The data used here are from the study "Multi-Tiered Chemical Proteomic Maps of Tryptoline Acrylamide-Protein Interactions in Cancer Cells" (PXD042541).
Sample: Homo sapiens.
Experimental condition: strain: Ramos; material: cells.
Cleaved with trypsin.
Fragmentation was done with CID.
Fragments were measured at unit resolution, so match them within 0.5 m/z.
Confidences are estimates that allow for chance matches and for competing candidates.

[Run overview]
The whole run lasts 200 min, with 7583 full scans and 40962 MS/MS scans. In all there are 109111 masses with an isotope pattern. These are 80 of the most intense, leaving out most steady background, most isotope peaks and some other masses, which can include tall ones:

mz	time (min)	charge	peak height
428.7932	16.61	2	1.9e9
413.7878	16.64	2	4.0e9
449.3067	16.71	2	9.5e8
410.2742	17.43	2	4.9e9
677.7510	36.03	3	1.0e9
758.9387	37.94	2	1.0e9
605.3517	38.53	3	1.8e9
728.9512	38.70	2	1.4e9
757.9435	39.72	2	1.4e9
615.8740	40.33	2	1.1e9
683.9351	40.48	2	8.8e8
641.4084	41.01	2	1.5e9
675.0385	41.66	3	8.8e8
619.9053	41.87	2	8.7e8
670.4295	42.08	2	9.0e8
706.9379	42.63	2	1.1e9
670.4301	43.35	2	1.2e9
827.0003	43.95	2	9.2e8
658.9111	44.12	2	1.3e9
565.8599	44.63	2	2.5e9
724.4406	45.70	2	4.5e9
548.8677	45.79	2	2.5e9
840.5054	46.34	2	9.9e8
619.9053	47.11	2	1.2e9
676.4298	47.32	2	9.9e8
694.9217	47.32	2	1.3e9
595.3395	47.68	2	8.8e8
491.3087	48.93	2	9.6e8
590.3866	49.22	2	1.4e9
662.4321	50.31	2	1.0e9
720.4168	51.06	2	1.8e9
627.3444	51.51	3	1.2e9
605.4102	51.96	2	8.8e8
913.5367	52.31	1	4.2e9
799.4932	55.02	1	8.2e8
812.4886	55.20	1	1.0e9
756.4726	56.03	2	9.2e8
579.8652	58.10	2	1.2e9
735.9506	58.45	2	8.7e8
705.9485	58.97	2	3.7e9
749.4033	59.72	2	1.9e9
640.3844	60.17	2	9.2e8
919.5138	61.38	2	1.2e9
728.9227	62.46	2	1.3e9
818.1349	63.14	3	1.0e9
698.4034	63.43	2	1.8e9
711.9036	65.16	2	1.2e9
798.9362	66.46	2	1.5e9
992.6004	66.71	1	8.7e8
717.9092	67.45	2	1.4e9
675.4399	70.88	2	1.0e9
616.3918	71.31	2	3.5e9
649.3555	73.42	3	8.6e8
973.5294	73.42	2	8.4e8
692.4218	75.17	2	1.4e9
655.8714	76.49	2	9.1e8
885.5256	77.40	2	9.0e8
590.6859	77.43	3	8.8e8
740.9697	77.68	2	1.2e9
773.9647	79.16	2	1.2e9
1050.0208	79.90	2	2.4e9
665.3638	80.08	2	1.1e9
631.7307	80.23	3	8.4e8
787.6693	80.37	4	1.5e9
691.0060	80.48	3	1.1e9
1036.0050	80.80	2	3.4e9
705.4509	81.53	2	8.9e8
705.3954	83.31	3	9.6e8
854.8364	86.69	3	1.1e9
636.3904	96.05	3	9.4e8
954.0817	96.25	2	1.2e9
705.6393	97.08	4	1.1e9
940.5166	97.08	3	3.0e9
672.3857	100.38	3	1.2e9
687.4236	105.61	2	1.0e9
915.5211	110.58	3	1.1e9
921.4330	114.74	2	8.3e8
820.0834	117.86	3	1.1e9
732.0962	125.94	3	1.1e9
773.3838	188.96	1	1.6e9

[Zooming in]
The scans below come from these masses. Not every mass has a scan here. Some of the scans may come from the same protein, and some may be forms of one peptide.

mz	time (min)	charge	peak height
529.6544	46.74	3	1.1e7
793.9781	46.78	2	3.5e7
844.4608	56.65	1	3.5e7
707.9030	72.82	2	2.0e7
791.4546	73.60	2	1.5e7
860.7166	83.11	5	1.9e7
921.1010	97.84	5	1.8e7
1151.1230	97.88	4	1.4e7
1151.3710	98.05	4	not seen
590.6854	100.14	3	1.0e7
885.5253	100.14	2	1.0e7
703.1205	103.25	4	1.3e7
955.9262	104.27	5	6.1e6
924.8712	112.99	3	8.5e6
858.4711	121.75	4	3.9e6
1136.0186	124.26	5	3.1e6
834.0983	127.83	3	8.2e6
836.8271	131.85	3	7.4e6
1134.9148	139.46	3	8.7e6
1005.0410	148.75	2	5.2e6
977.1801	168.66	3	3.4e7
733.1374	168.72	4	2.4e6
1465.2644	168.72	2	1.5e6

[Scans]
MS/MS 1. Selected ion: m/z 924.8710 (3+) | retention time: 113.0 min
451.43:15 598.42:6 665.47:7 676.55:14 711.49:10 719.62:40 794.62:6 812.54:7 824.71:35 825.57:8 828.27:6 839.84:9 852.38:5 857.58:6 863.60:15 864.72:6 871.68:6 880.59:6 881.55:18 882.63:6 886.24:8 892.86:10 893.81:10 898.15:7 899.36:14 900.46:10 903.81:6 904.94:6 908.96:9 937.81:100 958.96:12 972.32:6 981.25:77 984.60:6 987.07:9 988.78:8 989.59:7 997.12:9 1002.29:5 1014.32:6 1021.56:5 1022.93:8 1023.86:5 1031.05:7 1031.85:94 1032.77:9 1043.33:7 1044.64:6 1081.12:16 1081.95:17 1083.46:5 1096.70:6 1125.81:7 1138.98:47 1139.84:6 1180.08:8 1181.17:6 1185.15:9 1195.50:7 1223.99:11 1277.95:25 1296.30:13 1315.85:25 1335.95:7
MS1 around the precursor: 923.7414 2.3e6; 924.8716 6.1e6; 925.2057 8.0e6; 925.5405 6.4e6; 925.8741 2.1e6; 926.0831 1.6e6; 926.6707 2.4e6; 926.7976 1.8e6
Leading candidate: IAAAGLDVTSPEPLPTNHPLLTLK[TMTpro]
Confidence: 0.99
Competing matches: none
Source protein: Glyoxylate reductase/hydroxypyruvate reductase (GRHPR, Q9UBQ7)
Explained peaks:
451.43 15 y1
598.42 6 unassigned
665.47 7 y3
676.55 14 unassigned
711.49 10 b8
719.62 40 y10^2
794.62 6 unassigned
812.54 7 b9
824.71 35 y12^2 or b17^2
825.57 8 unassigned
828.27 6 unassigned
839.84 9 unassigned
852.38 5 unassigned
857.58 6 unassigned
863.60 15 y22^3
864.72 6 unassigned
871.68 6 unassigned
880.59 6 unassigned
881.55 18 b10-18 or y23-18^3
882.63 6 unassigned
886.24 8 unassigned
892.86 10 b18^2
893.81 10 unassigned
898.15 7 unassigned
899.36 14 b10
900.46 10 b10 iso1
903.81 6 unassigned
904.94 6 unassigned
908.96 9 unassigned
937.81 100 y14^2
958.96 12 unassigned
972.32 6 unassigned
981.25 77 y15^2
984.60 6 unassigned
987.07 9 unassigned
988.78 8 y6
989.59 7 unassigned
997.12 9 unassigned
1002.29 5 unassigned
1014.32 6 unassigned
1021.56 5 unassigned
1022.93 8 unassigned
1023.86 5 unassigned
1031.05 7 unassigned
1031.85 94 y16^2
1032.77 9 unassigned
1043.33 7 unassigned
1044.64 6 unassigned
1081.12 16 y17^2
1081.95 17 unassigned
1083.46 5 unassigned
1096.70 6 unassigned
1125.81 7 unassigned
1138.98 47 y18^2
1139.84 6 unassigned
1180.08 8 unassigned
1181.17 6 unassigned
1185.15 9 unassigned
1195.50 7 y19^2
1223.99 11 y20^2
1277.95 25 unassigned
1296.30 13 unassigned
1315.85 25 unassigned
1335.95 7 b14

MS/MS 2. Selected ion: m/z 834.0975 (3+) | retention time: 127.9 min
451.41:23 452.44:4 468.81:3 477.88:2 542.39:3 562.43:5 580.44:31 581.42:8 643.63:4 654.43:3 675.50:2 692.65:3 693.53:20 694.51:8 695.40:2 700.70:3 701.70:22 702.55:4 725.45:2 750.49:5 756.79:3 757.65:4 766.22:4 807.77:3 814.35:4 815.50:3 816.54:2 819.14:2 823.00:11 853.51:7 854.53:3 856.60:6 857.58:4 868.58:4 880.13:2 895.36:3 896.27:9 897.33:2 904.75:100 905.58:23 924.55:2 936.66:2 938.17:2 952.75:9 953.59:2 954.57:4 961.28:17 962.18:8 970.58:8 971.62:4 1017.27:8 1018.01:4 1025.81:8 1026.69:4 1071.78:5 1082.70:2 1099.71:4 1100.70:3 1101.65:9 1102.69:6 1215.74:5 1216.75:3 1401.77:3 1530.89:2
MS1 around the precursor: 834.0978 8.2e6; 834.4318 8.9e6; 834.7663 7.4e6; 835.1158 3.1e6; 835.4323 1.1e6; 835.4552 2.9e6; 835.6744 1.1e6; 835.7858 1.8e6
Leading candidate: [TMTpro]-GYEAQTFNWENYLEK[TMTpro]
Confidence: 0.99
Competing matches: none
Source protein: Lethal(3)malignant brain tumor-like protein 2 (L3MBTL2, Q969R5)
Explained peaks:
451.41 23 y1
452.44 4 y1 iso1
468.81 3 unassigned
477.88 2 unassigned
542.39 3 b7-18^2
562.43 5 y2-18
580.44 31 y2
581.42 8 y2 iso1
643.63 4 y7^2
654.43 3 b3
675.50 2 y3-18
692.65 3 unassigned
693.53 20 y3
694.51 8 y3 iso1
695.40 2 unassigned
700.70 3 unassigned
701.70 22 b9^2
702.55 4 unassigned
725.45 2 b4
750.49 5 unassigned
756.79 3 unassigned
757.65 4 unassigned
766.22 4 unassigned
807.77 3 unassigned
814.35 4 unassigned
815.50 3 unassigned
816.54 2 unassigned
819.14 2 unassigned
823.00 11 b11^2
853.51 7 b5
854.53 3 b5 iso1
856.60 6 y4
857.58 4 y4 iso1
868.58 4 unassigned
880.13 2 unassigned
895.36 3 unassigned
896.27 9 unassigned
897.33 2 unassigned
904.75 100 b12^2
905.58 23 unassigned
924.55 2 unassigned
936.66 2 unassigned
938.17 2 unassigned
952.75 9 unassigned
953.59 2 unassigned
954.57 4 b6
961.28 17 b13^2
962.18 8 unassigned
970.58 8 y5
971.62 4 y5 iso1
1017.27 8 unassigned
1018.01 4 unassigned
1025.81 8 unassigned
1026.69 4 unassigned
1071.78 5 unassigned
1082.70 2 y6-17
1099.71 4 y6
1100.70 3 y6 iso1
1101.65 9 b7
1102.69 6 b7 iso1
1215.74 5 b8
1216.75 3 b8 iso1
1401.77 3 b9
1530.89 2 b10

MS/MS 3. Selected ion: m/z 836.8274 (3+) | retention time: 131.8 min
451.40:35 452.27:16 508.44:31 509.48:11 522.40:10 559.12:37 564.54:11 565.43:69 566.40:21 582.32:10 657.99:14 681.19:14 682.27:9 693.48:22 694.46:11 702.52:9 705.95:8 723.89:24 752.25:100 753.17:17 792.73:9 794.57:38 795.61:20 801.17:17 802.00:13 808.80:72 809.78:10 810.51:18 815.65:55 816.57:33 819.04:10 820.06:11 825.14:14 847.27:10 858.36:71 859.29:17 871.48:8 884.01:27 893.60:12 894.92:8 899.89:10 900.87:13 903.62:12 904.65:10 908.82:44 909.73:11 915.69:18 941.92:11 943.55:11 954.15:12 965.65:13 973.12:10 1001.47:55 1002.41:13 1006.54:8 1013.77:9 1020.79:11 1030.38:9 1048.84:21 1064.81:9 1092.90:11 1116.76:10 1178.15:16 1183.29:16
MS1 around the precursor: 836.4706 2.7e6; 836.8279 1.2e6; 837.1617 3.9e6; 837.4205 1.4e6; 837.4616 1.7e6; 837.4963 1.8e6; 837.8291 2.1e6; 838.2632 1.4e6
Leading candidate: [TMTpro]-GTVIEVNVSELGLVTQGGK[TMTpro]
Confidence: 0.99
Competing matches: none
Source protein: Ribosome biogenesis protein NSA2 homolog (NSA2, O95478)
Explained peaks:
451.40 35 y1
452.27 16 unassigned
508.44 31 y2
509.48 11 y2 iso1
522.40 10 unassigned
559.12 37 unassigned
564.54 11 unassigned
565.43 69 y3
566.40 21 y3 iso1
582.32 10 unassigned
657.99 14 unassigned
681.19 14 unassigned
682.27 9 unassigned
693.48 22 y4
694.46 11 y4 iso1
702.52 9 unassigned
705.95 8 unassigned
723.89 24 unassigned
752.25 100 b12^2
753.17 17 unassigned
792.73 9 unassigned
794.57 38 y5
795.61 20 y5 iso1
801.17 17 unassigned
802.00 13 unassigned
808.80 72 b13^2
809.78 10 unassigned
810.51 18 unassigned
815.65 55 unassigned
816.57 33 unassigned
819.04 10 unassigned
820.06 11 unassigned
825.14 14 unassigned
847.27 10 unassigned
858.36 71 b14^2
859.29 17 unassigned
871.48 8 unassigned
884.01 27 unassigned
893.60 12 y6
894.92 8 unassigned
899.89 10 unassigned
900.87 13 unassigned
903.62 12 b6
904.65 10 unassigned
908.82 44 b15^2
909.73 11 unassigned
915.69 18 unassigned
941.92 11 unassigned
943.55 11 unassigned
954.15 12 unassigned
965.65 13 unassigned
973.12 10 unassigned
1001.47 55 b17^2
1002.41 13 unassigned
1006.54 8 unassigned
1013.77 9 unassigned
1020.79 11 b18-18^2
1030.38 9 unassigned
1048.84 21 unassigned
1064.81 9 unassigned
1092.90 11 unassigned
1116.76 10 b8
1178.15 16 unassigned
1183.29 16 unassigned

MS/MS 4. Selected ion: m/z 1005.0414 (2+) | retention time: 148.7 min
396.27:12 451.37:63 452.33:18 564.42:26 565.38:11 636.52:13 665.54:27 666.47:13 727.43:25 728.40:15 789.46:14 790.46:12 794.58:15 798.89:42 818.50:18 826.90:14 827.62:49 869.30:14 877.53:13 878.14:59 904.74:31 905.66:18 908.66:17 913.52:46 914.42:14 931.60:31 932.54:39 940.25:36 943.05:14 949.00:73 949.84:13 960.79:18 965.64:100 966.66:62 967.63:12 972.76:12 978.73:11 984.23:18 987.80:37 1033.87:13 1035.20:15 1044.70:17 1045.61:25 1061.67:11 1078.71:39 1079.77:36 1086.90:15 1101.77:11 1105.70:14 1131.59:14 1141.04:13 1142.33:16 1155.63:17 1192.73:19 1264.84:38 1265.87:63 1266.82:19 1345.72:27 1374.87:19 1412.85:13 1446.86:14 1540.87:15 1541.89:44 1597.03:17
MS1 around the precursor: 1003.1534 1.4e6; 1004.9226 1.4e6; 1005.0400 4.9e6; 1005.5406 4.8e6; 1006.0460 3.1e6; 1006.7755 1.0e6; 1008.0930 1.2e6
Leading candidate: [Acetyl]-AAATGPSFWLGNETLK[TMTpro]
Confidence: 0.99
Competing matches: none
Source protein: Xaa-Pro dipeptidase (PEPD, P12955)
Explained peaks:
396.27 12 b5-18
451.37 63 y1
452.33 18 y1 iso1
564.42 26 y2
565.38 11 y2 iso1
636.52 13 unassigned
665.54 27 y3
666.47 13 y3 iso1
727.43 25 b8-18
728.40 15 b8-18 iso1
789.46 14 unassigned
790.46 12 unassigned
794.58 15 y4
798.89 42 y11^2
818.50 18 unassigned
826.90 14 unassigned
827.62 49 unassigned
869.30 14 unassigned
877.53 13 y13^2
878.14 59 unassigned
904.74 31 unassigned
905.66 18 unassigned
908.66 17 y5
913.52 46 unassigned
914.42 14 unassigned
931.60 31 b9
932.54 39 unassigned
940.25 36 unassigned
943.05 14 unassigned
949.00 73 y15^2
949.84 13 unassigned
960.79 18 unassigned
965.64 100 y6
966.66 62 y6 iso1
967.63 12 unassigned
972.76 12 unassigned
978.73 11 unassigned
984.23 18 unassigned
987.80 37 unassigned
1033.87 13 unassigned
1035.20 15 unassigned
1044.70 17 b10
1045.61 25 unassigned
1061.67 11 y7-17
1078.71 39 y7
1079.77 36 unassigned
1086.90 15 unassigned
1101.77 11 unassigned
1105.70 14 unassigned
1131.59 14 unassigned
1141.04 13 unassigned
1142.33 16 unassigned
1155.63 17 unassigned
1192.73 19 unassigned
1264.84 38 y8
1265.87 63 unassigned
1266.82 19 unassigned
1345.72 27 unassigned
1374.87 19 unassigned
1412.85 13 unassigned
1446.86 14 unassigned
1540.87 15 b15-18
1541.89 44 unassigned
1597.03 17 unassigned

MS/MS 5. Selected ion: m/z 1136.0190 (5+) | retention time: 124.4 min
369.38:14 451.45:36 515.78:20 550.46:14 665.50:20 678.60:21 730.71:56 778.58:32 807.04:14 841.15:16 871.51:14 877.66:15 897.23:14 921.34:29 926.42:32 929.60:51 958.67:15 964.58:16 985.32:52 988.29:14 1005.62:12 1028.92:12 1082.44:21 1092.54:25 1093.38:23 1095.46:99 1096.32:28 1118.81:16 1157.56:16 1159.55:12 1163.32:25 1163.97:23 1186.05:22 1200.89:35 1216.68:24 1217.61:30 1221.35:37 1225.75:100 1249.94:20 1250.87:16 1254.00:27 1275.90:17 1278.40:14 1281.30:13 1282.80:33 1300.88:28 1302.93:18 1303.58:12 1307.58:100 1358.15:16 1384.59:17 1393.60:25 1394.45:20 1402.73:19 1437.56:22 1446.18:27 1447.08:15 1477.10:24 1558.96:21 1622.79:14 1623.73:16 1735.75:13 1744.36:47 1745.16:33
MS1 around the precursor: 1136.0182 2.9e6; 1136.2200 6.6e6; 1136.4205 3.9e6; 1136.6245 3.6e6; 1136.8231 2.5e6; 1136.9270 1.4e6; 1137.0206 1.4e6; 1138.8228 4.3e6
Leading candidate: [TMTpro]-K[TMTpro]PPVPLDWAEVQSQGEETN[Deamidated]ASDQQNEPQLGLK[TMTpro]DQQVLDVK[TMTpro]
Confidence: 0.20
Competing matches: [TMTpro]-K[TMTpro]PPVPLDWAEVQSQGEETNASDQQ[Deamidated]NEPQLGLK[TMTpro]DQQVLDVK[TMTpro] (confidence 0.20); [TMTpro]-K[TMTpro]PPVPLDWAEVQ[Deamidated]SQGEETNASDQQNEPQLGLK[TMTpro]DQQVLDVK[TMTpro] (confidence 0.15); [TMTpro]-K[TMTpro]PPVPLDWAEVQSQGEETNASDQ[Deamidated]QNEPQLGLK[TMTpro]DQQVLDVK[TMTpro] (confidence 0.10)
Source protein: SUMO-activating enzyme subunit 2 (UBA2, Q9UBT2), if the peptide is right
Explained peaks under the best match:
369.38 14 b1^2
451.45 36 y1
515.78 20 b4^2
550.46 14 y2
665.50 20 y3
678.60 21 b7^2
730.71 56 unassigned
778.58 32 y4
807.04 14 b9^2
841.15 16 y9^2
871.51 14 b10^2
877.66 15 y5
897.23 14 unassigned
921.34 29 b11^2
926.42 32 y11^2
929.60 51 unassigned
958.67 15 unassigned
964.58 16 y20^3
985.32 52 b12^2
988.29 14 unassigned
1005.62 12 y6
1028.92 12 b13^2
1082.44 21 unassigned
1092.54 25 b14^2
1093.38 23 unassigned
1095.46 99 y14^2
1096.32 28 unassigned
1118.81 16 unassigned
1157.56 16 unassigned
1159.55 12 unassigned
1163.32 25 unassigned
1163.97 23 unassigned
1186.05 22 b16^2
1200.89 35 unassigned
1216.68 24 y16^2
1217.61 30 unassigned
1221.35 37 unassigned
1225.75 100 unassigned
1249.94 20 unassigned
1250.87 16 unassigned
1254.00 27 unassigned
1275.90 17 unassigned
1278.40 14 unassigned
1281.30 13 unassigned
1282.80 33 unassigned
1300.88 28 b18^2
1302.93 18 unassigned
1303.58 12 unassigned
1307.58 100 unassigned
1358.15 16 b19^2
1384.59 17 unassigned
1393.60 25 b20^2
1394.45 20 unassigned
1402.73 19 unassigned
1437.56 22 b21^2 or y20-17^2
1446.18 27 y20^2
1447.08 15 unassigned
1477.10 24 b32^3
1558.96 21 b23^2
1622.79 14 b24^2
1623.73 16 unassigned
1735.75 13 unassigned
1744.36 47 b26^2
1745.16 33 unassigned

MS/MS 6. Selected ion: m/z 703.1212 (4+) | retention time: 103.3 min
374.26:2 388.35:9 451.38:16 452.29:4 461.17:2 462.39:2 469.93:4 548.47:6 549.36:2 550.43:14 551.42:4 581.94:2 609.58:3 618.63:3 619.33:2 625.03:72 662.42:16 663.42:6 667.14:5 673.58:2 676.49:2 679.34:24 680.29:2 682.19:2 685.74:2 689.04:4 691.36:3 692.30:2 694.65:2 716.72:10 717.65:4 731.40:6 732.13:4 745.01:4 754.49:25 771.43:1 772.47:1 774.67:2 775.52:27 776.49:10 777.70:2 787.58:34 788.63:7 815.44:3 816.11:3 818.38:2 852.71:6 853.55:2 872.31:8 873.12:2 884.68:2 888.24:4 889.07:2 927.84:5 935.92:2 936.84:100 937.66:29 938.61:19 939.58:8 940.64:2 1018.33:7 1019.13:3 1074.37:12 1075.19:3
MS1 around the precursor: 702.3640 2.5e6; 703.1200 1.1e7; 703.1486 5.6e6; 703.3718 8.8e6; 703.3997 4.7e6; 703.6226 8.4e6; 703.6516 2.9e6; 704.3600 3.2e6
Leading candidate: [TMTpro]-GGENIYPAELEDFFHTHPK[TMTpro]
Confidence: 0.99
Competing matches: none
Source protein: Medium-chain acyl-CoA ligase ACSF2, mitochondrial (ACSF2, Q96CM8)
Explained peaks:
374.26 2 unassigned
388.35 9 b5^2
451.38 16 y1
452.29 4 y1 iso1
461.17 2 unassigned
462.39 2 unassigned
469.93 4 unassigned
548.47 6 unassigned
549.36 2 unassigned
550.43 14 unassigned
551.42 4 unassigned
581.94 2 unassigned
609.58 3 unassigned
618.63 3 unassigned
619.33 2 unassigned
625.03 72 y13^3
662.42 16 b4
663.42 6 b4 iso1
667.14 5 unassigned
673.58 2 unassigned
676.49 2 unassigned
679.34 24 y14^3
680.29 2 unassigned
682.19 2 unassigned
685.74 2 unassigned
689.04 4 unassigned
691.36 3 unassigned
692.30 2 unassigned
694.65 2 unassigned
716.72 10 unassigned
717.65 4 unassigned
731.40 6 unassigned
732.13 4 unassigned
745.01 4 unassigned
754.49 25 unassigned
771.43 1 unassigned
772.47 1 unassigned
774.67 2 unassigned
775.52 27 b5
776.49 10 b5 iso1
777.70 2 unassigned
787.58 34 unassigned
788.63 7 unassigned
815.44 3 unassigned
816.11 3 unassigned
818.38 2 unassigned
852.71 6 y11^2
853.55 2 unassigned
872.31 8 unassigned
873.12 2 unassigned
884.68 2 unassigned
888.24 4 y12^2
889.07 2 unassigned
927.84 5 unassigned
935.92 2 unassigned
936.84 100 y13^2
937.66 29 unassigned
938.61 19 unassigned
939.58 8 unassigned
940.64 2 unassigned
1018.33 7 y14^2
1019.13 3 unassigned
1074.37 12 unassigned
1075.19 3 unassigned

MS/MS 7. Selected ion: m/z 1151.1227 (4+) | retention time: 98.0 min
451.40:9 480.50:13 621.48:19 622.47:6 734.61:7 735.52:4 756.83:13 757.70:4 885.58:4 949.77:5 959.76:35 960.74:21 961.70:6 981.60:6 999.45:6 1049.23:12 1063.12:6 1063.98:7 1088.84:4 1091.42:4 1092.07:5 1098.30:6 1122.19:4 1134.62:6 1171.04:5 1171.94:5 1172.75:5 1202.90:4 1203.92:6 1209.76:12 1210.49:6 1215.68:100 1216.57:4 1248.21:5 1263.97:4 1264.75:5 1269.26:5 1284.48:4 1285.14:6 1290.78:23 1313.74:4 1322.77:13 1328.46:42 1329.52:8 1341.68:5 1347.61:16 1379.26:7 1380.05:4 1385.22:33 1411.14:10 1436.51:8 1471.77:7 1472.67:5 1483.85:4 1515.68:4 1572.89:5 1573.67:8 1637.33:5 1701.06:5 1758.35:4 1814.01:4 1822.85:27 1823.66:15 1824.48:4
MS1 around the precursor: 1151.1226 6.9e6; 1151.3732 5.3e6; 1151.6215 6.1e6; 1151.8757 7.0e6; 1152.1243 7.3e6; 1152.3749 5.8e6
Leading candidate: [TMTpro]-RK[TMTpro]PPVPLDWAEVQSQGEETNASDQQNEPQLGLK[TMTpro]
Confidence: 0.99
Competing matches: none
Source protein: SUMO-activating enzyme subunit 2 (UBA2, Q9UBT2)
Explained peaks:
451.40 9 y1
480.50 13 y6^2
621.48 19 y3
622.47 6 y3 iso1
734.61 7 y4
735.52 4 y4 iso1
756.83 13 b8^2
757.70 4 unassigned
885.58 4 unassigned
949.77 5 b11^2
959.76 35 y6
960.74 21 y6 iso1
961.70 6 unassigned
981.60 6 unassigned
999.45 6 unassigned
1049.23 12 unassigned
1063.12 6 unassigned
1063.98 7 unassigned
1088.84 4 y7
1091.42 4 unassigned
1092.07 5 unassigned
1098.30 6 unassigned
1122.19 4 unassigned
1134.62 6 unassigned
1171.04 5 unassigned
1171.94 5 unassigned
1172.75 5 unassigned
1202.90 4 y8
1203.92 6 unassigned
1209.76 12 unassigned
1210.49 6 unassigned
1215.68 100 unassigned
1216.57 4 unassigned
1248.21 5 unassigned
1263.97 4 b17^2
1264.75 5 unassigned
1269.26 5 unassigned
1284.48 4 unassigned
1285.14 6 unassigned
1290.78 23 unassigned
1313.74 4 unassigned
1322.77 13 unassigned
1328.46 42 b18^2
1329.52 8 unassigned
1341.68 5 unassigned
1347.61 16 unassigned
1379.26 7 unassigned
1380.05 4 unassigned
1385.22 33 unassigned
1411.14 10 unassigned
1436.51 8 unassigned
1471.77 7 unassigned
1472.67 5 unassigned
1483.85 4 unassigned
1515.68 4 unassigned
1572.89 5 unassigned
1573.67 8 unassigned
1637.33 5 unassigned
1701.06 5 unassigned
1758.35 4 unassigned
1814.01 4 unassigned
1822.85 27 unassigned
1823.66 15 unassigned
1824.48 4 unassigned

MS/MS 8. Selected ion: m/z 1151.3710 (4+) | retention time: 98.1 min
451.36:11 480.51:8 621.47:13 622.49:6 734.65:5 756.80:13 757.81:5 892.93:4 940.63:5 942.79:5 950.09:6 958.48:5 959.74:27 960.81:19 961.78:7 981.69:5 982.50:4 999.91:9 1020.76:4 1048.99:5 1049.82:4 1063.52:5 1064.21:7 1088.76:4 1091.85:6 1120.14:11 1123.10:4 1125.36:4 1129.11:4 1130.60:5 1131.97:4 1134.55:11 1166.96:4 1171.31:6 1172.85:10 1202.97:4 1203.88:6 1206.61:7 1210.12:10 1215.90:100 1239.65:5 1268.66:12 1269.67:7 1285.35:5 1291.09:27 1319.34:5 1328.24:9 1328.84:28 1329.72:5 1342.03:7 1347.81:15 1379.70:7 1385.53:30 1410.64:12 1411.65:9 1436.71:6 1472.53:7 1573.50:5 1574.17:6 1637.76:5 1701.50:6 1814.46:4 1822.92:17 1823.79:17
Leading candidate: [TMTpro]-R[Deamidated]K[TMTpro]PPVPLDWAEVQSQGEETNASDQQNEPQLGLK[TMTpro]
Confidence: 0.45
Competing matches: [TMTpro]-RK[TMTpro]PPVPLDWAEVQ[Deamidated]SQGEETNASDQQNEPQLGLK[TMTpro] (confidence 0.10); [TMTpro]-RK[TMTpro]PPVPLDWAEVQSQGEETNASDQQNEPQLGLK[TMTpro] as its M+1 isotope (confidence 0.05); [TMTpro]-RK[TMTpro]PPVPLDWAEVQSQ[Deamidated]GEETNASDQQNEPQLGLK[TMTpro] (confidence 0.05)
Source protein: SUMO-activating enzyme subunit 2 (UBA2, Q9UBT2), if the peptide is right
Explained peaks under the best match:
451.36 11 y1
480.51 8 y6^2
621.47 13 y3
622.49 6 y3 iso1
734.65 5 y4
756.80 13 b8^2
757.81 5 unassigned
892.93 4 unassigned
940.63 5 unassigned
942.79 5 unassigned
950.09 6 b11^2
958.48 5 unassigned
959.74 27 y6
960.81 19 y6 iso1
961.78 7 unassigned
981.69 5 unassigned
982.50 4 unassigned
999.91 9 b12^2
1020.76 4 unassigned
1048.99 5 unassigned
1049.82 4 unassigned
1063.52 5 unassigned
1064.21 7 unassigned
1088.76 4 unassigned
1091.85 6 unassigned
1120.14 11 unassigned
1123.10 4 unassigned
1125.36 4 unassigned
1129.11 4 unassigned
1130.60 5 unassigned
1131.97 4 unassigned
1134.55 11 b25^3
1166.96 4 unassigned
1171.31 6 b15^2
1172.85 10 unassigned
1202.97 4 unassigned
1203.88 6 unassigned
1206.61 7 unassigned
1210.12 10 unassigned
1215.90 100 unassigned
1239.65 5 unassigned
1268.66 12 unassigned
1269.67 7 unassigned
1285.35 5 unassigned
1291.09 27 unassigned
1319.34 5 unassigned
1328.24 9 b30^3
1328.84 28 b18^2
1329.72 5 unassigned
1342.03 7 unassigned
1347.81 15 unassigned
1379.70 7 unassigned
1385.53 30 unassigned
1410.64 12 unassigned
1411.65 9 unassigned
1436.71 6 unassigned
1472.53 7 unassigned
1573.50 5 unassigned
1574.17 6 unassigned
1637.76 5 unassigned
1701.50 6 unassigned
1814.46 4 unassigned
1822.92 17 unassigned
1823.79 17 unassigned

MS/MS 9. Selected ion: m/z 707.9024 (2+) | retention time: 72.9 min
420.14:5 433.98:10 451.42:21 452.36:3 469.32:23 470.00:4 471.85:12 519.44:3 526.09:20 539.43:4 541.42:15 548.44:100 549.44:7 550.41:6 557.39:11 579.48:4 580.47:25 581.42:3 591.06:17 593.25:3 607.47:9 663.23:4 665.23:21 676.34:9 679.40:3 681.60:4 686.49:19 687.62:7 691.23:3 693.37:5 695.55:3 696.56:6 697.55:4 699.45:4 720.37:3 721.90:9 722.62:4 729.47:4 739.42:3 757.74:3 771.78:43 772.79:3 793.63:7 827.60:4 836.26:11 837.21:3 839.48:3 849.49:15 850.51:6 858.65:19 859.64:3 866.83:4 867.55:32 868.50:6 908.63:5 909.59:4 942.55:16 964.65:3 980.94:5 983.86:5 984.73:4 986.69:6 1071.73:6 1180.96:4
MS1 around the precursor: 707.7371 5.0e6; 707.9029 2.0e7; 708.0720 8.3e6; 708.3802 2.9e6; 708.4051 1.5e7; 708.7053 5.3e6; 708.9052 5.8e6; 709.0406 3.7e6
Leading candidate: ESVLQFYPK[TMTpro]
Confidence: 0.98
Competing matches: none
Source protein: SUMO-activating enzyme subunit 2 (UBA2, Q9UBT2)
Explained peaks:
420.14 5 unassigned
433.98 10 unassigned
451.42 21 y1
452.36 3 y1 iso1
469.32 23 unassigned
470.00 4 unassigned
471.85 12 unassigned
519.44 3 unassigned
526.09 20 unassigned
539.43 4 b5-18
541.42 15 unassigned
548.44 100 y2
549.44 7 y2 iso1
550.41 6 unassigned
557.39 11 b5
579.48 4 unassigned
580.47 25 unassigned
581.42 3 unassigned
591.06 17 unassigned
593.25 3 unassigned
607.47 9 unassigned
663.23 4 unassigned
665.23 21 unassigned
676.34 9 unassigned
679.40 3 unassigned
681.60 4 unassigned
686.49 19 b6-18
687.62 7 b6-18 iso1
691.23 3 unassigned
693.37 5 unassigned
695.55 3 unassigned
696.56 6 unassigned
697.55 4 unassigned
699.45 4 unassigned
720.37 3 unassigned
721.90 9 unassigned
722.62 4 unassigned
729.47 4 unassigned
739.42 3 unassigned
757.74 3 unassigned
771.78 43 unassigned
772.79 3 unassigned
793.63 7 unassigned
827.60 4 unassigned
836.26 11 unassigned
837.21 3 unassigned
839.48 3 a7
849.49 15 b7-18
850.51 6 unassigned
858.65 19 y4
859.64 3 y4 iso1
866.83 4 unassigned
867.55 32 b7
868.50 6 b7 iso1
908.63 5 unassigned
909.59 4 unassigned
942.55 16 unassigned
964.65 3 b8
980.94 5 unassigned
983.86 5 unassigned
984.73 4 unassigned
986.69 6 y5
1071.73 6 unassigned
1180.96 4 unassigned

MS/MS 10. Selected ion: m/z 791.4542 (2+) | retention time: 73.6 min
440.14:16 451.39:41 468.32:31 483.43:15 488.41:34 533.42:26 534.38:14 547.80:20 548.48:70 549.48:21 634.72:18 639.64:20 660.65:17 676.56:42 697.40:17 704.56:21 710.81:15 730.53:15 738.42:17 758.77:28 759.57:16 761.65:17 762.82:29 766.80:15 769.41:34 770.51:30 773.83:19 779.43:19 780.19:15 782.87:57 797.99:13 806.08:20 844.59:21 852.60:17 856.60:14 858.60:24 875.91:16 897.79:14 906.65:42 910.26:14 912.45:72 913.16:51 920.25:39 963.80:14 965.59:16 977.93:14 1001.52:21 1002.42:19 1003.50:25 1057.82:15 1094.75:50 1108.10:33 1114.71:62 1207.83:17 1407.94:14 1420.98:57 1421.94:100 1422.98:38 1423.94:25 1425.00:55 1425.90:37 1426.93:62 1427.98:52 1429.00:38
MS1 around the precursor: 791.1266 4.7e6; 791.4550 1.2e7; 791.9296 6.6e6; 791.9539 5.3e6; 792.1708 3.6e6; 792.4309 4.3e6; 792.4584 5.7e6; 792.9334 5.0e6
Leading candidate: [TMTpro]-YGNVNLELVTR
Confidence: 0.99
Competing matches: none
Source protein: Zinc finger protein 654 (ZNF654, Q8IZM8)
Explained peaks:
440.14 16 unassigned
451.39 41 unassigned
468.32 31 b1
483.43 15 unassigned
488.41 34 y4
533.42 26 unassigned
534.38 14 unassigned
547.80 20 unassigned
548.48 70 unassigned
549.48 21 unassigned
634.72 18 unassigned
639.64 20 b3
660.65 17 unassigned
676.56 42 unassigned
697.40 17 unassigned
704.56 21 unassigned
710.81 15 unassigned
730.53 15 y6
738.42 17 b4
758.77 28 unassigned
759.57 16 unassigned
761.65 17 unassigned
762.82 29 unassigned
766.80 15 unassigned
769.41 34 unassigned
770.51 30 unassigned
773.83 19 unassigned
779.43 19 unassigned
780.19 15 unassigned
782.87 57 precursor-18^2
797.99 13 unassigned
806.08 20 unassigned
844.59 21 y7
852.60 17 b5
856.60 14 unassigned
858.60 24 unassigned
875.91 16 unassigned
897.79 14 unassigned
906.65 42 unassigned
910.26 14 unassigned
912.45 72 unassigned
913.16 51 unassigned
920.25 39 unassigned
963.80 14 unassigned
965.59 16 b6
977.93 14 unassigned
1001.52 21 unassigned
1002.42 19 unassigned
1003.50 25 unassigned
1057.82 15 y9
1094.75 50 b7
1108.10 33 unassigned
1114.71 62 y10
1207.83 17 b8
1407.94 14 b10
1420.98 57 unassigned
1421.94 100 unassigned
1422.98 38 unassigned
1423.94 25 unassigned
1425.00 55 unassigned
1425.90 37 unassigned
1426.93 62 unassigned
1427.98 52 unassigned
1429.00 38 unassigned

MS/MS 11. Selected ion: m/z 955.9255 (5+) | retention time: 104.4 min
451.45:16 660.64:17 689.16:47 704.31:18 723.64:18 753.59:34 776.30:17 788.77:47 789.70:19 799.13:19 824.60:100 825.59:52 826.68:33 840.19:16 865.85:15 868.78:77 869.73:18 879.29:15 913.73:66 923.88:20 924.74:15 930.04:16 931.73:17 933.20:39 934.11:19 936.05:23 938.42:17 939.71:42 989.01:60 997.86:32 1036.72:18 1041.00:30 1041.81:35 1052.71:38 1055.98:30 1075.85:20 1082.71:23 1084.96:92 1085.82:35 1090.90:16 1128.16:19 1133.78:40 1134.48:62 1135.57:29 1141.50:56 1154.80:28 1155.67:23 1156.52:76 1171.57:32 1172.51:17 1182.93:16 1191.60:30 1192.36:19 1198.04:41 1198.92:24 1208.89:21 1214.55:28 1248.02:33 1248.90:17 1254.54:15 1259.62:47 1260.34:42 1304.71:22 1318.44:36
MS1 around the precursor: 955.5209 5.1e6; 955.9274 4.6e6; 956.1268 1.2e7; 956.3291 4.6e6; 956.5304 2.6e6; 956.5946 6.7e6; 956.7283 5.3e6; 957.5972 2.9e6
Leading candidate: [TMTpro]-FAMVAPDVQIEDGK[TMTpro]GTILISSEEGETEANNHK[TMTpro]K[TMTpro] as its M+1 isotope
Confidence: 0.65
Competing matches: [TMTpro]-FAMVAPDVQIEDGK[TMTpro]GTILISSEEGETEAN[Deamidated]NHK[TMTpro]K[TMTpro] (confidence 0.15); [TMTpro]-FAMVAPDVQIEDGK[TMTpro]GTILISSEEGETEANN[Deamidated]HK[TMTpro]K[TMTpro] (confidence 0.10)
Source protein: SUMO-activating enzyme subunit 2 (UBA2, Q9UBT2)
Explained peaks under the best match:
451.45 16 y1
660.64 17 y6^2
689.16 47 unassigned
704.31 18 unassigned
723.64 18 unassigned
753.59 34 b4
776.30 17 unassigned
788.77 47 unassigned
789.70 19 unassigned
799.13 19 y16^3
824.60 100 b5
825.59 52 b5 iso1
826.68 33 unassigned
840.19 16 y9^2
865.85 15 unassigned
868.78 77 y10^2
869.73 18 unassigned
879.29 15 unassigned
913.73 66 unassigned
923.88 20 unassigned
924.74 15 unassigned
930.04 16 unassigned
931.73 17 unassigned
933.20 39 y11^2
934.11 19 unassigned
936.05 23 unassigned
938.42 17 unassigned
939.71 42 unassigned
989.01 60 unassigned
997.86 32 y12^2
1036.72 18 b7
1041.00 30 unassigned
1041.81 35 unassigned
1052.71 38 y21^3
1055.98 30 b14^2
1075.85 20 unassigned
1082.71 23 unassigned
1084.96 92 unassigned
1085.82 35 unassigned
1090.90 16 y22^3
1128.16 19 unassigned
1133.78 40 y23^3
1134.48 62 unassigned
1135.57 29 unassigned
1141.50 56 unassigned
1154.80 28 unassigned
1155.67 23 unassigned
1156.52 76 unassigned
1171.57 32 y24^3
1172.51 17 unassigned
1182.93 16 unassigned
1191.60 30 b17^2
1192.36 19 unassigned
1198.04 41 y16^2
1198.92 24 unassigned
1208.89 21 unassigned
1214.55 28 unassigned
1248.02 33 b18^2
1248.90 17 unassigned
1254.54 15 y17^2
1259.62 47 unassigned
1260.34 42 unassigned
1304.71 22 b19^2 or y18^2
1318.44 36 unassigned

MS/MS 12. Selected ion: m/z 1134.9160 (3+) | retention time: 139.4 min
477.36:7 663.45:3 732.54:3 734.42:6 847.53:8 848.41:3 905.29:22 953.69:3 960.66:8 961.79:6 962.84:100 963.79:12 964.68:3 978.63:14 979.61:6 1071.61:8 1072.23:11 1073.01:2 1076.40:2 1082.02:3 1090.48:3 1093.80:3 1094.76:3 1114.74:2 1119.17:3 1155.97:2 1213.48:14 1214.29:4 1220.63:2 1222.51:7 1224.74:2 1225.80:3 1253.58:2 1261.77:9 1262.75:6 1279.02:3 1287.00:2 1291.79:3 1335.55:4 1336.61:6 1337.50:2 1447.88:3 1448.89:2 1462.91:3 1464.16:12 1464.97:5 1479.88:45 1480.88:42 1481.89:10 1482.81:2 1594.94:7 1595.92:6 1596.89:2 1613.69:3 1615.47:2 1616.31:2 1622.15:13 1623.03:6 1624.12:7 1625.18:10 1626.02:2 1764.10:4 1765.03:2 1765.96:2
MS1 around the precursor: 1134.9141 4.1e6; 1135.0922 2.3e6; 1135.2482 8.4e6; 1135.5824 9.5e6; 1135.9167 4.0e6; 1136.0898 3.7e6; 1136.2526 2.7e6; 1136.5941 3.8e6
Leading candidate: [TMTpro]-GDGAELIWDK[TMTpro]DDPSAMDFVTSAANLR
Confidence: 0.90
Competing matches: none
Source protein: SUMO-activating enzyme subunit 2 (UBA2, Q9UBT2)
Explained peaks:
477.36 7 b2
663.45 3 unassigned
732.54 3 y7
734.42 6 b5
847.53 8 b6
848.41 3 b6 iso1
905.29 22 b11^2
953.69 3 unassigned
960.66 8 unassigned
961.79 6 unassigned
962.84 100 b12^2
963.79 12 unassigned
964.68 3 unassigned
978.63 14 y9
979.61 6 y9 iso1
1071.61 8 y17^2
1072.23 11 unassigned
1073.01 2 unassigned
1076.40 2 unassigned
1082.02 3 unassigned
1090.48 3 unassigned
1093.80 3 y10
1094.76 3 y10 iso1
1114.74 2 unassigned
1119.17 3 unassigned
1155.97 2 unassigned
1213.48 14 b17^2 or y19-18^2
1214.29 4 unassigned
1220.63 2 unassigned
1222.51 7 unassigned
1224.74 2 y11
1225.80 3 unassigned
1253.58 2 unassigned
1261.77 9 b9
1262.75 6 b9 iso1
1279.02 3 unassigned
1287.00 2 unassigned
1291.79 3 unassigned
1335.55 4 unassigned
1336.61 6 unassigned
1337.50 2 unassigned
1447.88 3 unassigned
1448.89 2 unassigned
1462.91 3 unassigned
1464.16 12 y24^2
1464.97 5 unassigned
1479.88 45 y14
1480.88 42 y14 iso1
1481.89 10 unassigned
1482.81 2 unassigned
1594.94 7 y15
1595.92 6 y15 iso1
1596.89 2 unassigned
1613.69 3 unassigned
1615.47 2 unassigned
1616.31 2 unassigned
1622.15 13 unassigned
1623.03 6 unassigned
1624.12 7 unassigned
1625.18 10 unassigned
1626.02 2 unassigned
1764.10 4 unassigned
1765.03 2 unassigned
1765.96 2 unassigned

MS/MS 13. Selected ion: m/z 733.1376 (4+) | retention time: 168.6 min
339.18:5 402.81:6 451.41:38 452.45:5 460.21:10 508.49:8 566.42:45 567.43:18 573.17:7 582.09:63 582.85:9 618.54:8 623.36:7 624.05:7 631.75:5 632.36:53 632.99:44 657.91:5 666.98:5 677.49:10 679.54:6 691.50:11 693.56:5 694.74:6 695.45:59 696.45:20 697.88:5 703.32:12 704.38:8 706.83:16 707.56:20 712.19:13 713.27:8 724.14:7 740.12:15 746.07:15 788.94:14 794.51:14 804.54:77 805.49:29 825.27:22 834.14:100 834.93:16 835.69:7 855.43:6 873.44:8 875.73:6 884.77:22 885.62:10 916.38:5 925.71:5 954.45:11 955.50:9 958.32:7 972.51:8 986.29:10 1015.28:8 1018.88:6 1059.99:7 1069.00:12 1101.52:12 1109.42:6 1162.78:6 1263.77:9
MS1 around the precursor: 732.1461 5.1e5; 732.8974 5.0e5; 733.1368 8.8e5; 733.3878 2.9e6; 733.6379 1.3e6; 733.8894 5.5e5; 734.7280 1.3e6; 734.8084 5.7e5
Leading candidate: [TMTpro]-SLADLPNFTPFPDEWTVEDK[TMTpro]
Confidence: 0.99
Competing matches: none
Source protein: REST corepressor 1 (RCOR1, Q9UKL0) (or a close relative)
Explained peaks:
339.18 5 unassigned
402.81 6 unassigned
451.41 38 y1
452.45 5 y1 iso1
460.21 10 unassigned
508.49 8 unassigned
566.42 45 y2
567.43 18 y2 iso1
573.17 7 unassigned
582.09 63 b8^2
582.85 9 unassigned
618.54 8 unassigned
623.36 7 unassigned
624.05 7 unassigned
631.75 5 unassigned
632.36 53 b9^2
632.99 44 unassigned
657.91 5 unassigned
666.98 5 unassigned
677.49 10 y3-18
679.54 6 unassigned
691.50 11 b4
693.56 5 unassigned
694.74 6 unassigned
695.45 59 y3
696.45 20 y3 iso1
697.88 5 unassigned
703.32 12 unassigned
704.38 8 unassigned
706.83 16 unassigned
707.56 20 unassigned
712.19 13 y9^2
713.27 8 unassigned
724.14 7 unassigned
740.12 15 unassigned
746.07 15 unassigned
788.94 14 unassigned
794.51 14 y4
804.54 77 b5
805.49 29 b5 iso1
825.27 22 unassigned
834.14 100 y11^2
834.93 16 unassigned
835.69 7 unassigned
855.43 6 unassigned
873.44 8 unassigned
875.73 6 unassigned
884.77 22 y12^2
885.62 10 unassigned
916.38 5 unassigned
925.71 5 unassigned
954.45 11 unassigned
955.50 9 unassigned
958.32 7 y13^2
972.51 8 unassigned
986.29 10 unassigned
1015.28 8 y14^2
1018.88 6 unassigned
1059.99 7 unassigned
1069.00 12 b16^2
1101.52 12 unassigned
1109.42 6 unassigned
1162.78 6 b8
1263.77 9 b9

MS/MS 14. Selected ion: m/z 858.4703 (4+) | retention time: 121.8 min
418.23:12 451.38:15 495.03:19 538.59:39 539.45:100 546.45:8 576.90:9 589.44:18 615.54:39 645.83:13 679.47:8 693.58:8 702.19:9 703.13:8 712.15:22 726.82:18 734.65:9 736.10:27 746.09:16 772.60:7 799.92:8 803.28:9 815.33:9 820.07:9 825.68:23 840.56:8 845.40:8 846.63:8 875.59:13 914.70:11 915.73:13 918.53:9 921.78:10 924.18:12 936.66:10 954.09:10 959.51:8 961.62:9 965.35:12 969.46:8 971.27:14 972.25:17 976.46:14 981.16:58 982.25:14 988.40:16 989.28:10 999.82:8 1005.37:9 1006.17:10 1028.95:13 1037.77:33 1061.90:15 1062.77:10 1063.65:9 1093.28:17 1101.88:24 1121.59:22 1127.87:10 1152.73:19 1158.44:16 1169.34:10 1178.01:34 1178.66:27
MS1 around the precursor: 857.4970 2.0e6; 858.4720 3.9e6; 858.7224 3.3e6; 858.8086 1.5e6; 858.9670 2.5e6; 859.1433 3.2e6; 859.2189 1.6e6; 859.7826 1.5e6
Leading candidate: [TMTpro]-IQNSQLQLQLNQDLSILHQDDGSSK[TMTpro]
Confidence: 0.99
Competing matches: none
Source protein: Homeobox protein PKNOX1 (PKNOX1, P55347)
Explained peaks:
418.23 12 unassigned
451.38 15 y1
495.03 19 unassigned
538.59 39 y2
539.45 100 unassigned
546.45 8 b2
576.90 9 unassigned
589.44 18 unassigned
615.54 39 b8^2
645.83 13 unassigned
679.47 8 unassigned
693.58 8 unassigned
702.19 9 unassigned
703.13 8 unassigned
712.15 22 unassigned
726.82 18 unassigned
734.65 9 unassigned
736.10 27 unassigned
746.09 16 unassigned
772.60 7 y18^3
799.92 8 unassigned
803.28 9 unassigned
815.33 9 unassigned
820.07 9 unassigned
825.68 23 unassigned
840.56 8 unassigned
845.40 8 unassigned
846.63 8 unassigned
875.59 13 b5
914.70 11 b13^2
915.73 13 unassigned
918.53 9 unassigned
921.78 10 unassigned
924.18 12 y14^2
936.66 10 unassigned
954.09 10 unassigned
959.51 8 unassigned
961.62 9 unassigned
965.35 12 unassigned
969.46 8 unassigned
971.27 14 b14^2
972.25 17 unassigned
976.46 14 unassigned
981.16 58 y15^2
982.25 14 unassigned
988.40 16 unassigned
989.28 10 unassigned
999.82 8 unassigned
1005.37 9 unassigned
1006.17 10 unassigned
1028.95 13 unassigned
1037.77 33 y16^2
1061.90 15 unassigned
1062.77 10 unassigned
1063.65 9 unassigned
1093.28 17 unassigned
1101.88 24 y17^2
1121.59 22 unassigned
1127.87 10 b17^2
1152.73 19 unassigned
1158.44 16 y18^2
1169.34 10 unassigned
1178.01 34 y8
1178.66 27 unassigned

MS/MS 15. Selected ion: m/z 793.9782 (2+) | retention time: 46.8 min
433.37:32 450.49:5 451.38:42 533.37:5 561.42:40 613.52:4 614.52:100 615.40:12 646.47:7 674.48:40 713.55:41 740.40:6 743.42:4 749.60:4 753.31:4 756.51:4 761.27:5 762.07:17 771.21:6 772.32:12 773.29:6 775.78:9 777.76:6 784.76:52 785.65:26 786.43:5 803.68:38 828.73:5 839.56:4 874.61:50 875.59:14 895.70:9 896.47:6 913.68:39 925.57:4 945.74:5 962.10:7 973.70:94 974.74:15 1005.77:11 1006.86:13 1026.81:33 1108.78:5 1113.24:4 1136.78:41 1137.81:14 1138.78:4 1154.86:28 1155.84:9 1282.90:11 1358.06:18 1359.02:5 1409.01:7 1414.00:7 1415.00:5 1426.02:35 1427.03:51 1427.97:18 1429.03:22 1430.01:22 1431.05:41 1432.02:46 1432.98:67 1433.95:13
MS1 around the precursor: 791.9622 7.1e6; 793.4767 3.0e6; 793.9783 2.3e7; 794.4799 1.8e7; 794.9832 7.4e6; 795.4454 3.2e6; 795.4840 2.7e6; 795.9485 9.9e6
Leading candidate: [TMTpro]-QQLEAVYK[TMTpro]
Confidence: 0.99
Competing matches: none
Source protein: Activating transcription factor 7-interacting protein 1 (ATF7IP, Q6VMQ6)
Explained peaks:
433.37 32 b1
450.49 5 unassigned
451.38 42 y1
533.37 5 a2
561.42 40 b2
613.52 4 unassigned
614.52 100 y2
615.40 12 y2 iso1
646.47 7 a3
674.48 40 b3
713.55 41 y3
740.40 6 unassigned
743.42 4 unassigned
749.60 4 unassigned
753.31 4 unassigned
756.51 4 unassigned
761.27 5 unassigned
762.07 17 unassigned
771.21 6 unassigned
772.32 12 unassigned
773.29 6 unassigned
775.78 9 unassigned
777.76 6 unassigned
784.76 52 y4
785.65 26 y4 iso1
786.43 5 unassigned
803.68 38 b4
828.73 5 unassigned
839.56 4 unassigned
874.61 50 b5
875.59 14 b5 iso1
895.70 9 y5-18
896.47 6 unassigned
913.68 39 y5
925.57 4 unassigned
945.74 5 a6
962.10 7 unassigned
973.70 94 b6
974.74 15 b6 iso1
1005.77 11 unassigned
1006.86 13 unassigned
1026.81 33 y6
1108.78 5 a7
1113.24 4 unassigned
1136.78 41 b7
1137.81 14 unassigned
1138.78 4 unassigned
1154.86 28 y7
1155.84 9 y7 iso1
1282.90 11 unassigned
1358.06 18 unassigned
1359.02 5 unassigned
1409.01 7 unassigned
1414.00 7 unassigned
1415.00 5 unassigned
1426.02 35 unassigned
1427.03 51 unassigned
1427.97 18 unassigned
1429.03 22 unassigned
1430.01 22 unassigned
1431.05 41 unassigned
1432.02 46 unassigned
1432.98 67 unassigned
1433.95 13 unassigned

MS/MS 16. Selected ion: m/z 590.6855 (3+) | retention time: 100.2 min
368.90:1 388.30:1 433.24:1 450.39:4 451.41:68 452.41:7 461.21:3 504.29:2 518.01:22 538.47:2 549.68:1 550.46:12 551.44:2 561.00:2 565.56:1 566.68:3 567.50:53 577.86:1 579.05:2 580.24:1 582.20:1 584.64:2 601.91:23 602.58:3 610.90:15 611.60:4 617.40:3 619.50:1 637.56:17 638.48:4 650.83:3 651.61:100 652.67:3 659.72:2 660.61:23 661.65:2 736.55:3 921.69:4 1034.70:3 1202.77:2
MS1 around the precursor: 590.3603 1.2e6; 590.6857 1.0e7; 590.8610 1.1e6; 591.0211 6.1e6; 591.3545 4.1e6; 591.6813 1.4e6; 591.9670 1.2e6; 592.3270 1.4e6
Leading candidate: [TMTpro]-QLDMELVSVK[TMTpro]
Confidence: 0.99
Competing matches: none
Source protein: REST corepressor 1 (RCOR1, Q9UKL0)
Explained peaks:
368.90 1 unassigned
388.30 1 unassigned
433.24 1 unassigned
450.39 4 unassigned
451.41 68 y1
452.41 7 unassigned
461.21 3 b5^2
504.29 2 unassigned
518.01 22 b6^2
538.47 2 unassigned
549.68 1 unassigned
550.46 12 y2
551.44 2 y2 iso1
561.00 2 unassigned
565.56 1 unassigned
566.68 3 unassigned
567.50 53 b7^2
577.86 1 unassigned
579.05 2 unassigned
580.24 1 unassigned
582.20 1 unassigned
584.64 2 unassigned
601.91 23 b8-18^2
602.58 3 unassigned
610.90 15 b8^2
611.60 4 unassigned
617.40 3 unassigned
619.50 1 unassigned
637.56 17 y3
638.48 4 y3 iso1
650.83 3 unassigned
651.61 100 b9-18^2
652.67 3 unassigned
659.72 2 unassigned
660.61 23 b9^2 or y9-18^2
661.65 2 unassigned
736.55 3 y4
921.69 4 b5
1034.70 3 b6
1202.77 2 b8-18

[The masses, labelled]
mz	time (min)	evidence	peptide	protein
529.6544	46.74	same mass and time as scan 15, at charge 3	[TMTpro]-QQLEAVYK[TMTpro]	ATF7IP
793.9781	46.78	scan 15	[TMTpro]-QQLEAVYK[TMTpro]	ATF7IP
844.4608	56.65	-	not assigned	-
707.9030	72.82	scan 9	ESVLQFYPK[TMTpro]	UBA2
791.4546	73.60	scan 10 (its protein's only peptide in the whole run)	[TMTpro]-YGNVNLELVTR	ZNF654 (rests on one peptide)
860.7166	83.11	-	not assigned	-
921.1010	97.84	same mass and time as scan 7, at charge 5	[TMTpro]-RK[TMTpro]PPVPLDWAEVQSQGEETNASDQQNEPQLGLK[TMTpro]	UBA2
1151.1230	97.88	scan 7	[TMTpro]-RK[TMTpro]PPVPLDWAEVQSQGEETNASDQQNEPQLGLK[TMTpro]	UBA2
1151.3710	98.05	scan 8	[TMTpro]-R[Deamidated]K[TMTpro]PPVPLDWAEVQSQGEETNASDQQNEPQLGLK[TMTpro] (only a guess)	UBA2, if the peptide is right
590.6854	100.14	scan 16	[TMTpro]-QLDMELVSVK[TMTpro]	RCOR1
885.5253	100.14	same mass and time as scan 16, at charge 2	[TMTpro]-QLDMELVSVK[TMTpro]	RCOR1
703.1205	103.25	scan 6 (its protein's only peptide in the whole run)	[TMTpro]-GGENIYPAELEDFFHTHPK[TMTpro]	ACSF2 (rests on one peptide)
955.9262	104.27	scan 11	[TMTpro]-FAMVAPDVQIEDGK[TMTpro]GTILISSEEGETEANNHK[TMTpro]K[TMTpro] as its M+1 isotope (uncertain)	UBA2
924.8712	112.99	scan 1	IAAAGLDVTSPEPLPTNHPLLTLK[TMTpro]	GRHPR
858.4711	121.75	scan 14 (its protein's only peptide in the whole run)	[TMTpro]-IQNSQLQLQLNQDLSILHQDDGSSK[TMTpro]	PKNOX1 (rests on one peptide)
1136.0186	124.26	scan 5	[TMTpro]-K[TMTpro]PPVPLDWAEVQSQGEETN[Deamidated]ASDQQNEPQLGLK[TMTpro]DQQVLDVK[TMTpro] (only a guess)	UBA2, if the peptide is right
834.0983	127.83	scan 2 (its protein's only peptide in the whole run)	[TMTpro]-GYEAQTFNWENYLEK[TMTpro]	L3MBTL2 (rests on one peptide)
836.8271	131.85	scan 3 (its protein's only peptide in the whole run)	[TMTpro]-GTVIEVNVSELGLVTQGGK[TMTpro]	NSA2 (rests on one peptide)
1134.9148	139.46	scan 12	[TMTpro]-GDGAELIWDK[TMTpro]DDPSAMDFVTSAANLR	UBA2
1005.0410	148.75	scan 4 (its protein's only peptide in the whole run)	[Acetyl]-AAATGPSFWLGNETLK[TMTpro]	PEPD (rests on one peptide)
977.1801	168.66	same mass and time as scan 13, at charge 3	[TMTpro]-SLADLPNFTPFPDEWTVEDK[TMTpro]	RCOR1 (or a close relative)
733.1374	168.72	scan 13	[TMTpro]-SLADLPNFTPFPDEWTVEDK[TMTpro]	RCOR1 (or a close relative)
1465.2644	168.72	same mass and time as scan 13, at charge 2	[TMTpro]-SLADLPNFTPFPDEWTVEDK[TMTpro]	RCOR1 (or a close relative)

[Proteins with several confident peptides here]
- Scans 7, 9, 11 and 12: 4 peptides of SUMO-activating enzyme subunit 2 (UBA2, Q9UBT2). These scans cover residues 78-86, 276-308, 337-362 and 473-505 of its 640 residues. Scans 5 and 8 may belong here too.
- Scans 13 and 16: 2 peptides of REST corepressor 1 (RCOR1, Q9UKL0). These scans cover residues 181-200 and 340-349 of its 485 residues. 1 of the peptides could also come from a close relative.